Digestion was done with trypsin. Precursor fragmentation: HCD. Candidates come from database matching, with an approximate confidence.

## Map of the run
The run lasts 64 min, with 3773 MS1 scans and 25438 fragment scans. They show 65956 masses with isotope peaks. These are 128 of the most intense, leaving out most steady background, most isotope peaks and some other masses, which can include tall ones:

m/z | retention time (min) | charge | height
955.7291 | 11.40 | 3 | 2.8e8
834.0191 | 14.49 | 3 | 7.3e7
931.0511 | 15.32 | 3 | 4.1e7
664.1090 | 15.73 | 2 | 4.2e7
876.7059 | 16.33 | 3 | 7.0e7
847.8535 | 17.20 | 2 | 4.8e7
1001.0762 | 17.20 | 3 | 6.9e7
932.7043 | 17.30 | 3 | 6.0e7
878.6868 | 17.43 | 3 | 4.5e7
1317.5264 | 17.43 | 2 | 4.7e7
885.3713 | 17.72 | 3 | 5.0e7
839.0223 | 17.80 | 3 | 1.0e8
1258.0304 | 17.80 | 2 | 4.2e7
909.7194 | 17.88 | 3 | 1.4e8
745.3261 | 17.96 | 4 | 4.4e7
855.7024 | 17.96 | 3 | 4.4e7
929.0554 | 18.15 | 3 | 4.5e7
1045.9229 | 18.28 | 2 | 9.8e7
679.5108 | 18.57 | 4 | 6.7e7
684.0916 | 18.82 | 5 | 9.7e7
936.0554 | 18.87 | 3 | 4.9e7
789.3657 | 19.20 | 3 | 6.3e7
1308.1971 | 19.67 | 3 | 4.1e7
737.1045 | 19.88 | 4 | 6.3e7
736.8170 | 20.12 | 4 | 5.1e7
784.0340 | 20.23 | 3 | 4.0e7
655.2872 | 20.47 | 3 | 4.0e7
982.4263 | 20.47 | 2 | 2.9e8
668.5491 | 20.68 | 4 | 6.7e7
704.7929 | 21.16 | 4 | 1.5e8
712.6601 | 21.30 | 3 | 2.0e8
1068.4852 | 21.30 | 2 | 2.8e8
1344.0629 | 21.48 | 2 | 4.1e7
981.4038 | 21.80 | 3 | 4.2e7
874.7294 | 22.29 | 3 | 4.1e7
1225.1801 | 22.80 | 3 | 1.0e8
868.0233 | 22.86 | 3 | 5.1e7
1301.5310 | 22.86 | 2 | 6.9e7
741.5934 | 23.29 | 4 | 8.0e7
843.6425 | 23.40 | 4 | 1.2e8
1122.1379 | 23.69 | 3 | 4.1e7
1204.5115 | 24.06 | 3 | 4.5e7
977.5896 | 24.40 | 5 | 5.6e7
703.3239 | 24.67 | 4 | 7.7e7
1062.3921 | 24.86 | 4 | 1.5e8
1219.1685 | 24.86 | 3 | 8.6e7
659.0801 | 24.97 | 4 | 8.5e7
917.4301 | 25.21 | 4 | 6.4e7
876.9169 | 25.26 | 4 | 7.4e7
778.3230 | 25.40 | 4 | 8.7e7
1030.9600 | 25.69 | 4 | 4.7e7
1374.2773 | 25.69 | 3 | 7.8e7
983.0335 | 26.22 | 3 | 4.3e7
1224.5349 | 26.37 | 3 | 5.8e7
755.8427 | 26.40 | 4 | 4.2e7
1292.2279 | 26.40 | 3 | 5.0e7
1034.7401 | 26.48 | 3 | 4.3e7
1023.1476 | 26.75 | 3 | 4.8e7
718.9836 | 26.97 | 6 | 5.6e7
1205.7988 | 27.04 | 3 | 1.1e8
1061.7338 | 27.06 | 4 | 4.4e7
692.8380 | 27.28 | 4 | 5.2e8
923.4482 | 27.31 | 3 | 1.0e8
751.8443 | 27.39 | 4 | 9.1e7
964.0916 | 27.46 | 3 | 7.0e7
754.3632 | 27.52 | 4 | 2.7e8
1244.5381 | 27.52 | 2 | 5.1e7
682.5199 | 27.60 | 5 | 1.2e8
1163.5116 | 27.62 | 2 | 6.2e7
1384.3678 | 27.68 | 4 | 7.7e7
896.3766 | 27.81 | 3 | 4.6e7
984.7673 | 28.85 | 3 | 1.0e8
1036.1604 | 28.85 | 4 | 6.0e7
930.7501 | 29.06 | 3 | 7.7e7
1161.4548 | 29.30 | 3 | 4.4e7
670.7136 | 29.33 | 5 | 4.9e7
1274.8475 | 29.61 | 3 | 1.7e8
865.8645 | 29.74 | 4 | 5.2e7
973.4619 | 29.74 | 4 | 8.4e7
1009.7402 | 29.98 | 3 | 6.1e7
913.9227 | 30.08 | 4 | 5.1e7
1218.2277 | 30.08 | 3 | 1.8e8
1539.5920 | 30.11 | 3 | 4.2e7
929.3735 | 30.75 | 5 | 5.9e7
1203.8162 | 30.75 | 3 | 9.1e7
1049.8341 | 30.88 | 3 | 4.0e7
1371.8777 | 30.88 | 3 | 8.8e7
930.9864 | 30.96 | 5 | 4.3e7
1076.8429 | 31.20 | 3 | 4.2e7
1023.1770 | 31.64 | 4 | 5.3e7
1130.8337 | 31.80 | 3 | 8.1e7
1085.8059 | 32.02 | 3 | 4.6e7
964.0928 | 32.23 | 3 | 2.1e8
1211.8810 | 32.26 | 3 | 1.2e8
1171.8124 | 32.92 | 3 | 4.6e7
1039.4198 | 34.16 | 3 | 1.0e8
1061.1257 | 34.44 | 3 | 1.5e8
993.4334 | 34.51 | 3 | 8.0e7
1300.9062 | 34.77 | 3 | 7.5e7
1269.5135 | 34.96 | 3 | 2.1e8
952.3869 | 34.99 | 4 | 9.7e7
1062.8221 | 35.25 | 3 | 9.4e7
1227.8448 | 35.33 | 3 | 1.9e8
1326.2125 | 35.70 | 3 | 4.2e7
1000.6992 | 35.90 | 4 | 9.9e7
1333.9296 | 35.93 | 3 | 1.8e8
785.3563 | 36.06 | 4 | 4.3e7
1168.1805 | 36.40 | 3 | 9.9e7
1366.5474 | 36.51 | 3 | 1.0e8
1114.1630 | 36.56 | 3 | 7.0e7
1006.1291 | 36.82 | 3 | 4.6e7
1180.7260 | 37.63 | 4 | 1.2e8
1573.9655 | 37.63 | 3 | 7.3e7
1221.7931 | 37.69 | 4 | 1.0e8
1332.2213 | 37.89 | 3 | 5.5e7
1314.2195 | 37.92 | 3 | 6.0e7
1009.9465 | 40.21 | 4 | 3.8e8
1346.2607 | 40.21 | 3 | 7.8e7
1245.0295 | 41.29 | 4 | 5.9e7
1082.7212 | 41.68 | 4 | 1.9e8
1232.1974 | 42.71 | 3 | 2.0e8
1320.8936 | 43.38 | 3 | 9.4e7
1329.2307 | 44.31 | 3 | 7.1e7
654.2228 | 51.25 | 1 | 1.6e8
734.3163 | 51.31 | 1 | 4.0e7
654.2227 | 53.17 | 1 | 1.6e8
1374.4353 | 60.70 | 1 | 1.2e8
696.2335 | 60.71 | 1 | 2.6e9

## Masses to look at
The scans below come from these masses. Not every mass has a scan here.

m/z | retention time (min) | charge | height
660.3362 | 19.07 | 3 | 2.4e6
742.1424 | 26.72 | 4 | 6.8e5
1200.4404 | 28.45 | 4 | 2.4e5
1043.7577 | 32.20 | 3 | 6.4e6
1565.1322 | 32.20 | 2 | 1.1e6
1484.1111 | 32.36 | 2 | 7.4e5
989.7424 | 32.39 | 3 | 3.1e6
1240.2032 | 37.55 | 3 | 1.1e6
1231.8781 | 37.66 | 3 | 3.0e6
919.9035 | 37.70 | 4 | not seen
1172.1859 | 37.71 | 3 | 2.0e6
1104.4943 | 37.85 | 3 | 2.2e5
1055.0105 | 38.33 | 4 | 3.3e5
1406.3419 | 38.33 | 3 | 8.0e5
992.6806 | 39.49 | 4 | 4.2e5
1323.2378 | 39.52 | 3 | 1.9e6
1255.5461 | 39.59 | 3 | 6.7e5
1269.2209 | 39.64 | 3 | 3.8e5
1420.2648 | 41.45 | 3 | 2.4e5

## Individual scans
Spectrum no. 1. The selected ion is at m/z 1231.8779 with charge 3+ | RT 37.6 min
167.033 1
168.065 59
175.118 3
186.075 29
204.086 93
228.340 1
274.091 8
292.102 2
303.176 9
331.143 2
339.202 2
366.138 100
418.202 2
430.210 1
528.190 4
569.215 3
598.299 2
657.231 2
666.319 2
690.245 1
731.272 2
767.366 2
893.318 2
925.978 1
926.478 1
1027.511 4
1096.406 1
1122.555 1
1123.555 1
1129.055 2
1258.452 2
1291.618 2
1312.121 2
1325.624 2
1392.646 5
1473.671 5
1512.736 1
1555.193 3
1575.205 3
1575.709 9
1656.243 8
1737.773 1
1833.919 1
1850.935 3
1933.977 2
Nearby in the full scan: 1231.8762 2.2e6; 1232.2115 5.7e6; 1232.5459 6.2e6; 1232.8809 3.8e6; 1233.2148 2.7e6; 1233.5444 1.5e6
Likeliest peptide: GLC[Carbamidomethyl]VLSVGANLTTFDGAR, glycosylated (about 1841 Da of glycan, composition uncertain), taking the precursor as the M+2 isotope peak
Chance of being right: 90%
Close rivals: nothing close
Ion assignments:
175.118 → y1
303.176 → y3
418.202 → y4
666.319 → y6
767.366 → y7
1122.555 → y11
331.143 → b3
430.210 → b4
1291.618 → y13-NH3
168.065 → HexNAc-2H2O
186.075 → HexNAc-H2O
204.086 → HexNAc
274.091 → NeuAc-H2O
292.102 → NeuAc
366.138 → HexHexNAc
528.190 → Hex2HexNAc
657.231 → HexHexNAcNeuAc
925.978 → Y0²⁺
1027.511 → Y1²⁺
1129.055 → Y2²⁺
1850.935 → Y0
926.478 → Y0²⁺ isotope
1123.555 → y11 isotope

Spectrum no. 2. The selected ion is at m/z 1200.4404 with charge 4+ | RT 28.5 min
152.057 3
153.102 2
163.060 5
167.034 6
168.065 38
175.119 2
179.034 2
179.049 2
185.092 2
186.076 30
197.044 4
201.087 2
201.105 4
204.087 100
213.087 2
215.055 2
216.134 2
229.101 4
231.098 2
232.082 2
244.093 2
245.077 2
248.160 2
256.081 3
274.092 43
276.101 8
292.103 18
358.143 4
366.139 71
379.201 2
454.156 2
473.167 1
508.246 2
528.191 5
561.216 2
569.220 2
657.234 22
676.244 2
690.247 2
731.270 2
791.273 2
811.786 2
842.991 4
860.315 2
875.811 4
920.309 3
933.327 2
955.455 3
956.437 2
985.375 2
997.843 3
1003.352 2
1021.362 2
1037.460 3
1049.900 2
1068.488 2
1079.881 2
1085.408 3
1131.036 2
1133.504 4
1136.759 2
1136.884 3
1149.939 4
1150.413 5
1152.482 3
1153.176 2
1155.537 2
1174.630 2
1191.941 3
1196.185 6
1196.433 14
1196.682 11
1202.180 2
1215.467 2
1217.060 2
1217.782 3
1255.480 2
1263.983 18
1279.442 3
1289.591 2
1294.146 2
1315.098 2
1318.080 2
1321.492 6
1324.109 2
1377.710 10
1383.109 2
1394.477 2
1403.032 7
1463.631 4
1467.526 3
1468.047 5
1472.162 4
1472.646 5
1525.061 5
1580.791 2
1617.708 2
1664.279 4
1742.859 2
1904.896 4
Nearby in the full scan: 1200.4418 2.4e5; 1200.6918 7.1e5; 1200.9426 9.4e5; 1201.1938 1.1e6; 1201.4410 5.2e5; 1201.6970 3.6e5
Likeliest peptide: DDSKDDDETEEDNNQDEYDPMEAEEAEDEEDDRDEEEMTK
Chance of being right: 99%
Close rivals: nothing close
Ion assignments:
248.160 → y2
379.201 → y3
508.246 → y4
1037.460 → y8
1152.482 → y9
985.375 → y16²⁺
1049.900 → y17²⁺
1085.408 → y18²⁺
1149.939 → y19²⁺
1215.467 → y20²⁺
1263.983 → y21²⁺
842.991 → y21³⁺
1321.492 → y22²⁺
1403.032 → y23²⁺
1467.526 → y24²⁺
1525.061 → y25²⁺
561.216 → b5
676.244 → b6
791.273 → b7
920.309 → b8
1021.362 → b9
1150.413 → b10
1279.442 → b11
1394.477 → b12
811.786 → b14²⁺
875.811 → b15²⁺
933.327 → b16²⁺
997.843 → b17²⁺
1136.884 → b19²⁺
1255.480 → y21-NH3²⁺
1003.352 → b9-H2O
1196.185 → parent-NH3⁴⁺
1196.433 → parent-NH3⁴⁺ isotope
1196.682 → parent-NH3⁴⁺ 2nd isotope

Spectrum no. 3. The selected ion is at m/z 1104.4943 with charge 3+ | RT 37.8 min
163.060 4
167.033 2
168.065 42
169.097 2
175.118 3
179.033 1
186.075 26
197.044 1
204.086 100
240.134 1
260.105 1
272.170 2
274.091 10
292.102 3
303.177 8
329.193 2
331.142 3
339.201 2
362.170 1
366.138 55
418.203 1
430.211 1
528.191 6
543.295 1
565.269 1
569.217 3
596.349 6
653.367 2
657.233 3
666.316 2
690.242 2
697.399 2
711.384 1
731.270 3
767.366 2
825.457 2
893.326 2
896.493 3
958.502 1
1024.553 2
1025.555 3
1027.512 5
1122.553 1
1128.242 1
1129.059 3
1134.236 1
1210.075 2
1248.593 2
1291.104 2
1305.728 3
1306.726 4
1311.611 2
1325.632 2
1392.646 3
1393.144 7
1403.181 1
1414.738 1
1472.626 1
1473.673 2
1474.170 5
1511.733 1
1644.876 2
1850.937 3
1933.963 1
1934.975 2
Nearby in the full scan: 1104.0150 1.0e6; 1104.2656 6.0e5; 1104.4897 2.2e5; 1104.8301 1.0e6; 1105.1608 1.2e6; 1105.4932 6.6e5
Likeliest peptide: GLC[Carbamidomethyl]VLSVGANLTTFDGAR plus an N-glycan near 1461 Da; its composition is open
Chance of being right: 90%
Close rivals: nothing close
Ion assignments:
175.118 → y1
303.177 → y3
418.203 → y4
565.269 → y5
666.316 → y6
767.366 → y7
1122.553 → y11
331.142 → b3
430.211 → b4
543.295 → b5
168.065 → HexNAc-2H2O
186.075 → HexNAc-H2O
204.086 → HexNAc
366.138 → HexHexNAc
528.191 → Hex2HexNAc
1027.512 → Y1²⁺
1129.059 → Y2²⁺
1210.075 → Y3²⁺
1291.104 → Y4²⁺
1850.937 → Y0
260.105 → internal C[Carbamidomethyl]V

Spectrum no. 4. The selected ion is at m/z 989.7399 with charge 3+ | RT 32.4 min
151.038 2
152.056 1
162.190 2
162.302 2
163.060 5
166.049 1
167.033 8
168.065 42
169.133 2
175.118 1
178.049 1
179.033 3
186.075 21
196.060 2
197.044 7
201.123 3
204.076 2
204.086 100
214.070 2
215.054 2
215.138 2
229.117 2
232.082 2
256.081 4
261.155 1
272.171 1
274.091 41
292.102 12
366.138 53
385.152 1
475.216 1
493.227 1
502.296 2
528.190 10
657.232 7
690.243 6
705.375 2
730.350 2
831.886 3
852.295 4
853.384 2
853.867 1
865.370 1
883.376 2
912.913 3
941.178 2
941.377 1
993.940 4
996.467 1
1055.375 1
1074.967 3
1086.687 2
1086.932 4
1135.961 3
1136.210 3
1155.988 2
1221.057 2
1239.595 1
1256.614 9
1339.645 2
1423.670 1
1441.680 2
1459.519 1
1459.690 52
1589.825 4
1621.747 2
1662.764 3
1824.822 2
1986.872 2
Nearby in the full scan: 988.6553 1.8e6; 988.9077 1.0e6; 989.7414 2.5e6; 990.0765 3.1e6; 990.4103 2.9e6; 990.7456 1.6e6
Likeliest peptide: DIYTFDGALN[Glycan:HexNAc3Hex5NeuAc1]K
Chance of being right: 90%
Close rivals: nothing close
Ion assignments:
261.155 → y2
502.296 → y5
229.117 → b2
493.227 → b4
883.376 → b8
996.467 → b9
475.216 → b4-H2O
865.370 → b8-H2O
201.123 → a2
168.065 → HexNAc-2H2O
186.075 → HexNAc-H2O
204.086 → HexNAc
274.091 → NeuAc-H2O
292.102 → NeuAc
366.138 → HexHexNAc
528.190 → Hex2HexNAc
657.232 → HexHexNAcNeuAc
730.350 → Y1²⁺
831.886 → Y2²⁺
912.913 → Y3²⁺
993.940 → Y4²⁺
1074.967 → Y5²⁺
1256.614 → Y0
1459.690 → Y1
1662.764 → Y2
1824.822 → Y3
1986.872 → Y4

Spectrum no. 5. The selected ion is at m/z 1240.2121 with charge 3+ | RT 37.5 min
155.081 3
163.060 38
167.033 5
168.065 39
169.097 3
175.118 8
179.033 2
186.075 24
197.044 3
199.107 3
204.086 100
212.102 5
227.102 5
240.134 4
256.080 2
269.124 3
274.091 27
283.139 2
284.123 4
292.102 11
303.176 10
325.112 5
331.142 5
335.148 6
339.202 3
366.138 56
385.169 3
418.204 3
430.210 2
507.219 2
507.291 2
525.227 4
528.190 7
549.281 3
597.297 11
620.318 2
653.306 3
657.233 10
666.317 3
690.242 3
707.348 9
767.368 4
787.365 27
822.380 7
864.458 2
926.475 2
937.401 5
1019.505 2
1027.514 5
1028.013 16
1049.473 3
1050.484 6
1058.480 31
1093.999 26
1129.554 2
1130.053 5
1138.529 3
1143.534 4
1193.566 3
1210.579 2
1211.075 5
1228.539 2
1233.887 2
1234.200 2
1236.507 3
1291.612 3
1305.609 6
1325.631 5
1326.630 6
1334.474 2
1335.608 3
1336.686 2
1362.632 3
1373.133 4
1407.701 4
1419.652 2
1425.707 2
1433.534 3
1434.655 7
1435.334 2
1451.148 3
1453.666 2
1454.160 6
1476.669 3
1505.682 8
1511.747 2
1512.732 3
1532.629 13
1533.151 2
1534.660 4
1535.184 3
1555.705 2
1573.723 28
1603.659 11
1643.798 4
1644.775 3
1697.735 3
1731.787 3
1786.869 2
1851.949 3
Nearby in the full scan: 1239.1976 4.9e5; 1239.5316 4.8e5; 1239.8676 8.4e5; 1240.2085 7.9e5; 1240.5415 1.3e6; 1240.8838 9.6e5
Likeliest peptide: none found

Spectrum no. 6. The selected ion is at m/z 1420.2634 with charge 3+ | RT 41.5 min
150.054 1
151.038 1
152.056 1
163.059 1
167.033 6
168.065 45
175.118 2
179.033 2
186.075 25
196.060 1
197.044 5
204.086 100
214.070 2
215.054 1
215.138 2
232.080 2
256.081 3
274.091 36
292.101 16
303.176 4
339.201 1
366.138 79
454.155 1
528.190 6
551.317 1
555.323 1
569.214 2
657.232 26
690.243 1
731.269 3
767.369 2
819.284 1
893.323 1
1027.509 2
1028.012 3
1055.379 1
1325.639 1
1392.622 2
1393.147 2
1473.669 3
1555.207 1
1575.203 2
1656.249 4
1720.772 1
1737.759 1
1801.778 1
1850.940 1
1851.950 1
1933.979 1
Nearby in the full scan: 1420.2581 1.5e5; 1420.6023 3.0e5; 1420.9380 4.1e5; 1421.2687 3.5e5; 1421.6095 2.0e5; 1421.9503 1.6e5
Likeliest peptide: unidentified

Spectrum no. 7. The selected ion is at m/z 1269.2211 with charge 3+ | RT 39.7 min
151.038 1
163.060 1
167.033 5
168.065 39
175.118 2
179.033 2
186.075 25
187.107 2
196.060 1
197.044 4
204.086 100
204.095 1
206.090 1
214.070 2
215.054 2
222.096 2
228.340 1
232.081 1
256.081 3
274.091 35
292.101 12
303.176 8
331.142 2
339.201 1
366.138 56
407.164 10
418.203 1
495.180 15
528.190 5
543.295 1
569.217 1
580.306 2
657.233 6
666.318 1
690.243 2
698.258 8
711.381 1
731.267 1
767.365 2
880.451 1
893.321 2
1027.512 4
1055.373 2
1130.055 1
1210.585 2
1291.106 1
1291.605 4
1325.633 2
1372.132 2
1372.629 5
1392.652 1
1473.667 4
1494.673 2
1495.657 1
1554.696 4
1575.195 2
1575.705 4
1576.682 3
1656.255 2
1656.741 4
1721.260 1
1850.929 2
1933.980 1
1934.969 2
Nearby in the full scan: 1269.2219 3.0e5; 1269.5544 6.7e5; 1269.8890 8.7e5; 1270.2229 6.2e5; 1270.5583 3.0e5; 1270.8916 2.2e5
Likeliest peptide: GLC[Carbamidomethyl]VLSVGAN[Glycan:HexNAc5Hex4NeuAc1]LTTFDGAR
Chance of being right: 90%
Close rivals: nothing close
Ion assignments:
175.118 → y1
303.176 → y3
418.203 → y4
666.318 → y6
767.365 → y7
880.451 → y8
331.142 → b3
543.295 → b5
168.065 → HexNAc-2H2O
186.075 → HexNAc-H2O
204.086 → HexNAc
274.091 → NeuAc-H2O
292.101 → NeuAc
366.138 → HexHexNAc
528.190 → Hex2HexNAc
657.233 → HexHexNAcNeuAc
1027.512 → Y1²⁺
1291.106 → Y4²⁺
1372.132 → Y5²⁺
1850.929 → Y0
187.107 → internal SV
1291.605 → Y4²⁺ isotope
1372.629 → Y5²⁺ isotope

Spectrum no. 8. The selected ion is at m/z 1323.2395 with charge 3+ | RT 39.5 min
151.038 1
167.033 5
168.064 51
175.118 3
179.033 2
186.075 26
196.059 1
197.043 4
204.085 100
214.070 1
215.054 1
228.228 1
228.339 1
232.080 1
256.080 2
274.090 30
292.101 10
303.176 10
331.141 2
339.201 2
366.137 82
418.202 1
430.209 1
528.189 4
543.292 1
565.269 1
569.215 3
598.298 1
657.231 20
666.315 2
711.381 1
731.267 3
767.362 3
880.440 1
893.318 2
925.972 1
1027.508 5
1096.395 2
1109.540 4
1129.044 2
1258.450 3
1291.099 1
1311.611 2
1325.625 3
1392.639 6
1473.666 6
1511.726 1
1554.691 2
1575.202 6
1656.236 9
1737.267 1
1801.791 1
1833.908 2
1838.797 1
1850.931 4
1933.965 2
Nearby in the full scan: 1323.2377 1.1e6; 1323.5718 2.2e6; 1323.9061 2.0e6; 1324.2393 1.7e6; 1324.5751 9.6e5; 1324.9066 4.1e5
Likeliest peptide: GLC[Carbamidomethyl]VLSVGAN[Glycan:HexNAc5Hex5NeuAc1]LTTFDGAR
Chance of being right: 90%
Close rivals: nothing close
Ion assignments:
175.118 → y1
303.176 → y3
418.202 → y4
565.269 → y5
666.315 → y6
767.362 → y7
880.440 → y8
331.141 → b3
430.209 → b4
543.292 → b5
168.064 → HexNAc-2H2O
186.075 → HexNAc-H2O
204.085 → HexNAc
274.090 → NeuAc-H2O
292.101 → NeuAc
366.137 → HexHexNAc
528.189 → Hex2HexNAc
657.231 → HexHexNAcNeuAc
925.972 → Y0²⁺
1027.508 → Y1²⁺
1129.044 → Y2²⁺
1291.099 → Y4²⁺
1850.931 → Y0

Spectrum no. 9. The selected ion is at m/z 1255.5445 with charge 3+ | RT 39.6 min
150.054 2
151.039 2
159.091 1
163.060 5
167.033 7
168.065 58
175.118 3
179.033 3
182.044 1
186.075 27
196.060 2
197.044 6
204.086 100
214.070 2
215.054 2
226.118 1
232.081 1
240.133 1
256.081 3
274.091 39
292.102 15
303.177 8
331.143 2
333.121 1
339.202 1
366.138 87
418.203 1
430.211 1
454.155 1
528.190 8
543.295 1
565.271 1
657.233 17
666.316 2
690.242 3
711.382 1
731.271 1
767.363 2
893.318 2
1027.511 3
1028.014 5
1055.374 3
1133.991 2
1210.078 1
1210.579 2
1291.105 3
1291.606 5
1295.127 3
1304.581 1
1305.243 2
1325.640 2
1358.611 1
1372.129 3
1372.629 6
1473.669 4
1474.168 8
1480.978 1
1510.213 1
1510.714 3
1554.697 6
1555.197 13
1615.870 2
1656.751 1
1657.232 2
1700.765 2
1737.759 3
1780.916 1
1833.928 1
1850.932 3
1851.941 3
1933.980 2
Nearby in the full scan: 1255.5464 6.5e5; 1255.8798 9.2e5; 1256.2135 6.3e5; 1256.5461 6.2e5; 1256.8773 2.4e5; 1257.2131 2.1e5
Likeliest peptide: GLC[Carbamidomethyl]VLSVGAN[Glycan:HexNAc4Hex5NeuAc1]LTTFDGAR
Chance of being right: 90%
Close rivals: nothing close
Ion assignments:
175.118 → y1
303.177 → y3
418.203 → y4
565.271 → y5
666.316 → y6
767.363 → y7
331.143 → b3
430.211 → b4
543.295 → b5
168.065 → HexNAc-2H2O
186.075 → HexNAc-H2O
204.086 → HexNAc
274.091 → NeuAc-H2O
292.102 → NeuAc
366.138 → HexHexNAc
528.190 → Hex2HexNAc
657.233 → HexHexNAcNeuAc
1027.511 → Y1²⁺
1210.078 → Y3²⁺
1291.105 → Y4²⁺
1372.129 → Y5²⁺
1850.932 → Y0
1028.014 → Y1²⁺ isotope
1210.579 → Y3²⁺ isotope
1291.606 → Y4²⁺ isotope
1372.629 → Y5²⁺ isotope
1851.941 → Y0 isotope

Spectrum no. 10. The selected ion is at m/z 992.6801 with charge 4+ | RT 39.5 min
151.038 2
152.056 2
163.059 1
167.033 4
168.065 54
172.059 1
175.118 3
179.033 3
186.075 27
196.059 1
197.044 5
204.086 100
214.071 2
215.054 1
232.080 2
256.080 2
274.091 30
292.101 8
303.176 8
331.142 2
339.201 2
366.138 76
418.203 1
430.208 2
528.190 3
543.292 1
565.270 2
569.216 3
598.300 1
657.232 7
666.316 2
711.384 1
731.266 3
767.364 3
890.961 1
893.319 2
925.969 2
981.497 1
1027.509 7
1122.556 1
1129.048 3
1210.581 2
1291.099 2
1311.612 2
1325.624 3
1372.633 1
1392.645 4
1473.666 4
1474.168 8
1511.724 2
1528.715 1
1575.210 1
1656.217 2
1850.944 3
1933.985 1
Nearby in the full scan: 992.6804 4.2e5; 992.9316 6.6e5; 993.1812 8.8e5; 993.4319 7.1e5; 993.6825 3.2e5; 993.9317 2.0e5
Likeliest peptide: GLC[Carbamidomethyl]VLSVGAN[Glycan:HexNAc5Hex5NeuAc1]LTTFDGAR
Chance of being right: 90%
Close rivals: nothing close
Ion assignments:
175.118 → y1
303.176 → y3
418.203 → y4
565.270 → y5
666.316 → y6
767.364 → y7
1122.556 → y11
331.142 → b3
430.208 → b4
543.292 → b5
168.065 → HexNAc-2H2O
186.075 → HexNAc-H2O
204.086 → HexNAc
274.091 → NeuAc-H2O
292.101 → NeuAc
366.138 → HexHexNAc
528.190 → Hex2HexNAc
657.232 → HexHexNAcNeuAc
925.969 → Y0²⁺
1027.509 → Y1²⁺
1129.048 → Y2²⁺
1291.099 → Y4²⁺
1850.944 → Y0

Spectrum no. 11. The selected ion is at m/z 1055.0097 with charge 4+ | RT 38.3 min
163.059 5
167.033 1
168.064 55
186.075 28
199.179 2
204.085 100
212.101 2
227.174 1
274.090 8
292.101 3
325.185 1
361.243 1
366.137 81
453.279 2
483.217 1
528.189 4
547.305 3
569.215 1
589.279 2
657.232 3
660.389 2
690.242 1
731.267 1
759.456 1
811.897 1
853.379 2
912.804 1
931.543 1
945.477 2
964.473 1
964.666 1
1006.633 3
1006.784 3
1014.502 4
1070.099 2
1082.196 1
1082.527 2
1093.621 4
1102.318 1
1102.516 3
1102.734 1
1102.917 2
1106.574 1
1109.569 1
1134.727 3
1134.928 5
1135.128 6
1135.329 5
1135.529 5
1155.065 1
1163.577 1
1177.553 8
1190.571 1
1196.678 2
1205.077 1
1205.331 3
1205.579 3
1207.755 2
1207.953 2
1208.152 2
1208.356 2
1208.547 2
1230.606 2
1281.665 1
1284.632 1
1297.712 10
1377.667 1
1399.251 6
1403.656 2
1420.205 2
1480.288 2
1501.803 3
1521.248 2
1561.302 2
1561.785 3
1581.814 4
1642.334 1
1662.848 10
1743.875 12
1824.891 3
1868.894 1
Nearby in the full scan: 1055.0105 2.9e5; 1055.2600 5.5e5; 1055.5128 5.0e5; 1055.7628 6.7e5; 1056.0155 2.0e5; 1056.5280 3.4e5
Likeliest peptide: IIEGEPNLKVPGNVTAVLGETLK carrying about 1826 Da of N-glycan of unsettled composition
Chance of being right: 90%
Close rivals: nothing close
Ion assignments:
361.243 → y3
547.305 → y5
660.389 → y6
759.456 → y7
931.543 → y9
227.174 → b2
1093.621 → b10
199.179 → a2
168.064 → HexNAc-2H2O
186.075 → HexNAc-H2O
204.085 → HexNAc
366.137 → HexHexNAc
528.189 → Hex2HexNAc
1297.712 → Y1²⁺
1399.251 → Y2²⁺
1480.288 → Y3²⁺
1561.302 → Y4²⁺
1642.334 → Y5²⁺
212.101 → internal PN
325.185 → internal PNL
453.279 → internal PNLK

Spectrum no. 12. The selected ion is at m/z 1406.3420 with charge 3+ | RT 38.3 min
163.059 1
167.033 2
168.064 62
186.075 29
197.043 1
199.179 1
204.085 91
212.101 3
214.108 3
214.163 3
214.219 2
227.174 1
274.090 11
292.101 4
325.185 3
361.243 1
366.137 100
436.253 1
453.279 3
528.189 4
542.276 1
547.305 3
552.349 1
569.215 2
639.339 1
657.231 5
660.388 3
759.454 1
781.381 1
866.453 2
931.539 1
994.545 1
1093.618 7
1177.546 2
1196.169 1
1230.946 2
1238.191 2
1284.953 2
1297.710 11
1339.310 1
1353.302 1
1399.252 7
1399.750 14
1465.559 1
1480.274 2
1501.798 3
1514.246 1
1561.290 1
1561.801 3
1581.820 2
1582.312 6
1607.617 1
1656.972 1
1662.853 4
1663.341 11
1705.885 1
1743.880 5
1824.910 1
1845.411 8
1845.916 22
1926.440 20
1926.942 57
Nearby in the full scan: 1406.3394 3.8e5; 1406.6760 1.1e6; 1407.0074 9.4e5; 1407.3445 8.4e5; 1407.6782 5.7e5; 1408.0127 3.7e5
Likeliest peptide: IIEGEPNLKVPGNVTAVLGETLK plus an N-glycan near 1826 Da; its composition is open
Chance of being right: 90%
Close rivals: nothing close
Ion assignments:
361.243 → y3
547.305 → y5
660.388 → y6
759.454 → y7
931.539 → y9
227.174 → b2
542.276 → b5
639.339 → b6
866.453 → b8
994.545 → b9
1093.618 → b10
199.179 → a2
168.064 → HexNAc-2H2O
186.075 → HexNAc-H2O
204.085 → HexNAc
366.137 → HexHexNAc
528.189 → Hex2HexNAc
1196.169 → Y0²⁺
1297.710 → Y1²⁺
1399.252 → Y2²⁺
1480.274 → Y3²⁺
1561.290 → Y4²⁺
212.101 → internal PN
325.185 → internal PNL
453.279 → internal PNLK
552.349 → internal PNLKV
1399.750 → Y2²⁺ isotope
1561.801 → Y4²⁺ isotope

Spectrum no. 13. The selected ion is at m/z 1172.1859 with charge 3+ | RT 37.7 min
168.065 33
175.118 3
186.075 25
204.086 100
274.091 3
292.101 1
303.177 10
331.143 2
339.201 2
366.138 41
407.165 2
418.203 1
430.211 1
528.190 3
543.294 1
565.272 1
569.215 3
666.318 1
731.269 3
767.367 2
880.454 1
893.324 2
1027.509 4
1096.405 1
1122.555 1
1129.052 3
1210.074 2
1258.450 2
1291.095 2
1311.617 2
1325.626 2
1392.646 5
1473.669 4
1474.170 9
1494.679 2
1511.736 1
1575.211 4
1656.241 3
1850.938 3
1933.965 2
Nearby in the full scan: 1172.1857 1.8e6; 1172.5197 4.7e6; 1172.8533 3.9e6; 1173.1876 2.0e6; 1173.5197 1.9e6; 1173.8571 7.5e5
Likeliest peptide: GLC[Carbamidomethyl]VLSVGANLTTFDGAR carrying about 1664 Da of N-glycan of unsettled composition
Chance of being right: 90%
Close rivals: nothing close
Ion assignments:
175.118 → y1
303.177 → y3
418.203 → y4
565.272 → y5
666.318 → y6
767.367 → y7
880.454 → y8
1122.555 → y11
331.143 → b3
430.211 → b4
543.294 → b5
168.065 → HexNAc-2H2O
186.075 → HexNAc-H2O
204.086 → HexNAc
366.138 → HexHexNAc
528.190 → Hex2HexNAc
1027.509 → Y1²⁺
1129.052 → Y2²⁺
1210.074 → Y3²⁺
1291.095 → Y4²⁺
1850.938 → Y0

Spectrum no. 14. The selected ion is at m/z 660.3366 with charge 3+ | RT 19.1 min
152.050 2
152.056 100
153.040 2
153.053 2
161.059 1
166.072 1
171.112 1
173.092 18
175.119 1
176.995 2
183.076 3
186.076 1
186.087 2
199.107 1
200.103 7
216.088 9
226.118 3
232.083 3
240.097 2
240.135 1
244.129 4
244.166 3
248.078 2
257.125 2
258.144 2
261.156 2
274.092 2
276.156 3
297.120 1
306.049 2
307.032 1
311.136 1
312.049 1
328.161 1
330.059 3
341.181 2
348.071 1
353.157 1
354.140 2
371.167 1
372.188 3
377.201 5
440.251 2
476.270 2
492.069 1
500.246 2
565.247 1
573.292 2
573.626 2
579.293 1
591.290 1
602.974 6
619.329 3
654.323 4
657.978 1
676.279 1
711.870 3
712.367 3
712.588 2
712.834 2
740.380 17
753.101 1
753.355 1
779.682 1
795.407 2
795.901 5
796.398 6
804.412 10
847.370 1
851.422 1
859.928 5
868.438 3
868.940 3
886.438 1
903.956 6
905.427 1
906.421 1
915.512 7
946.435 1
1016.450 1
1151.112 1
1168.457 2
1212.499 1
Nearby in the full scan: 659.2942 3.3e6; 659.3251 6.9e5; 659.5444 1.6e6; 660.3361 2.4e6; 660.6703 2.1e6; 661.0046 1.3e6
Likeliest peptide: TAAQQGGQANHPTAAVVTEK
Chance of being right: 99%
Close rivals: nothing close
Ion assignments:
276.156 → y2
377.201 → y3
476.270 → y4
915.512 → y9
619.329 → y12²⁺
711.870 → y14²⁺
740.380 → y15²⁺
804.412 → y16²⁺
868.438 → y17²⁺
579.293 → y17³⁺
903.956 → y18²⁺
602.974 → y18³⁺
173.092 → b2
244.129 → b3
372.188 → b4
500.246 → b5
258.144 → y2-H2O
795.407 → y16-H2O²⁺
795.901 → y16-NH3²⁺
859.928 → y17-NH3²⁺
226.118 → b3-H2O
257.125 → internal GQA
328.161 → internal AQQ
341.181 → internal PTAA
371.167 → internal QQGG
440.251 → internal PTAAV
712.367 → y14²⁺ isotope
796.398 → y16-NH3²⁺ isotope
868.940 → y17²⁺ isotope

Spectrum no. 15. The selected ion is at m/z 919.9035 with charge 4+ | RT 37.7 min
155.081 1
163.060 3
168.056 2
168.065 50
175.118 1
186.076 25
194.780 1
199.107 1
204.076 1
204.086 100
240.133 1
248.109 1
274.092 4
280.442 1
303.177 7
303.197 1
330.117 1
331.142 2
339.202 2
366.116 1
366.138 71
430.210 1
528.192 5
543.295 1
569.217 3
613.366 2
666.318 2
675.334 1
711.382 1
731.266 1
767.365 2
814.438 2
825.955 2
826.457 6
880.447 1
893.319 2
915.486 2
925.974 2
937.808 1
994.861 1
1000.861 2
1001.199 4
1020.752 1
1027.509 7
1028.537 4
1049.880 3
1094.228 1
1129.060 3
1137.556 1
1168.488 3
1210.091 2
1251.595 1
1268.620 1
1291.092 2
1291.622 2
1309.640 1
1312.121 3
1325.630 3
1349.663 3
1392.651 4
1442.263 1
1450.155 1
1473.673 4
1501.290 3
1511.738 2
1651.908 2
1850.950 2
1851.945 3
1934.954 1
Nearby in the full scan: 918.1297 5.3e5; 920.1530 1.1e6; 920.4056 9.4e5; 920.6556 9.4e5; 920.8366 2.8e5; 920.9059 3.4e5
Likeliest peptide: GLC[Carbamidomethyl]VLSVGAN[Glycan:HexNAc5Hex5]LTTFDGAR
Chance of being right: 90%
Close rivals: nothing close
Ion assignments:
175.118 → y1
303.177 → y3
666.318 → y6
767.365 → y7
880.447 → y8
331.142 → b3
430.210 → b4
543.295 → b5
1291.622 → y13-NH3
168.065 → HexNAc-2H2O
186.076 → HexNAc-H2O
204.086 → HexNAc
366.138 → HexHexNAc
528.192 → Hex2HexNAc
925.974 → Y0²⁺
1027.509 → Y1²⁺
1129.060 → Y2²⁺
1291.092 → Y4²⁺
1850.950 → Y0
1851.945 → Y0 isotope

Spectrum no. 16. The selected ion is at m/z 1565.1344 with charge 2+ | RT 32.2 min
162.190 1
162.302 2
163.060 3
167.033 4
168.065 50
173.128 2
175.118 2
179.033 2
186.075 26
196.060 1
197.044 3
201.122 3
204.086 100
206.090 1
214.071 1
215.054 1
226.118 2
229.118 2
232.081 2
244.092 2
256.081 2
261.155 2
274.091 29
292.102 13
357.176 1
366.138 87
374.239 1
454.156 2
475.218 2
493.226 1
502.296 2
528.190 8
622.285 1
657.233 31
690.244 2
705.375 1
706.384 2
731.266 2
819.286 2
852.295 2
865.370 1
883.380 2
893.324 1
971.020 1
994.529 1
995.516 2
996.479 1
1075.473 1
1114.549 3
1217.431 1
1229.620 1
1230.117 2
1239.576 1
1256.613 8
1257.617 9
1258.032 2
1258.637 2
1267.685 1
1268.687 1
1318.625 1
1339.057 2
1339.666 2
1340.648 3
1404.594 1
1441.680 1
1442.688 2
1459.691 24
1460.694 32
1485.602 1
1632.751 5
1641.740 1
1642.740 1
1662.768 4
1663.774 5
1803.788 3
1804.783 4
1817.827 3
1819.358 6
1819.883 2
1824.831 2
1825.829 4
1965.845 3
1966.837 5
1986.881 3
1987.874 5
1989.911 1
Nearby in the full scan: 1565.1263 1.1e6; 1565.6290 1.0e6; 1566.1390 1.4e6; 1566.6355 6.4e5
Likeliest peptide: DIYTFDGALN[Glycan:HexNAc3Hex6NeuAc1]K
Chance of being right: 90%
Close rivals: nothing close
Ion assignments:
261.155 → y2
374.239 → y3
502.296 → y5
229.118 → b2
493.226 → b4
883.380 → b8
475.218 → b4-H2O
622.285 → b5-H2O
865.370 → b8-H2O
201.122 → a2
168.065 → HexNAc-2H2O
186.075 → HexNAc-H2O
204.086 → HexNAc
274.091 → NeuAc-H2O
292.102 → NeuAc
366.138 → HexHexNAc
528.190 → Hex2HexNAc
657.233 → HexHexNAcNeuAc
1256.613 → Y0
1459.691 → Y1
1662.768 → Y2
1824.831 → Y3
1986.881 → Y4
244.092 → internal DGA
357.176 → internal DGAL
1257.617 → Y0 isotope
1460.694 → Y1 isotope
1663.774 → Y2 isotope
1825.829 → Y3 isotope
1987.874 → Y4 isotope

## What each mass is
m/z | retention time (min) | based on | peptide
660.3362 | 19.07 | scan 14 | TAAQQGGQANHPTAAVVTEK
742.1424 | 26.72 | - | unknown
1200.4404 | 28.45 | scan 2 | DDSKDDDETEEDNNQDEYDPMEAEEAEDEEDDRDEEEMTK
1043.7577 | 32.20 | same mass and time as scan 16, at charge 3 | DIYTFDGALN[Glycan:HexNAc3Hex6NeuAc1]K
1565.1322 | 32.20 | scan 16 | DIYTFDGALN[Glycan:HexNAc3Hex6NeuAc1]K
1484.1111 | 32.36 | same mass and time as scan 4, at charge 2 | DIYTFDGALN[Glycan:HexNAc3Hex5NeuAc1]K
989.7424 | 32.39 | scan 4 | DIYTFDGALN[Glycan:HexNAc3Hex5NeuAc1]K
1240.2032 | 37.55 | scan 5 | unknown
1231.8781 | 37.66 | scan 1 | GLC[Carbamidomethyl]VLSVGANLTTFDGAR, glycosylated (about 1841 Da of glycan, composition uncertain), taking the precursor as the M+2 isotope peak
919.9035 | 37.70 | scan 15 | GLC[Carbamidomethyl]VLSVGAN[Glycan:HexNAc5Hex5]LTTFDGAR
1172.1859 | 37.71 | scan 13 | GLC[Carbamidomethyl]VLSVGANLTTFDGAR carrying about 1664 Da of N-glycan of unsettled composition
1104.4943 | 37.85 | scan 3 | GLC[Carbamidomethyl]VLSVGANLTTFDGAR carrying about 1461 Da of N-glycan of unsettled composition
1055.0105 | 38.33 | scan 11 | IIEGEPNLKVPGNVTAVLGETLK carrying about 1826 Da of N-glycan of unsettled composition
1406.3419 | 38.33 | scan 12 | IIEGEPNLKVPGNVTAVLGETLK with an N-glycan of about 1826 Da, composition not settled
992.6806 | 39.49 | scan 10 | GLC[Carbamidomethyl]VLSVGAN[Glycan:HexNAc5Hex5NeuAc1]LTTFDGAR
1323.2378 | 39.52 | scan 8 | GLC[Carbamidomethyl]VLSVGAN[Glycan:HexNAc5Hex5NeuAc1]LTTFDGAR
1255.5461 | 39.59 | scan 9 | GLC[Carbamidomethyl]VLSVGAN[Glycan:HexNAc4Hex5NeuAc1]LTTFDGAR
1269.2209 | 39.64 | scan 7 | GLC[Carbamidomethyl]VLSVGAN[Glycan:HexNAc5Hex4NeuAc1]LTTFDGAR
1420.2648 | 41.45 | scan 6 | unknown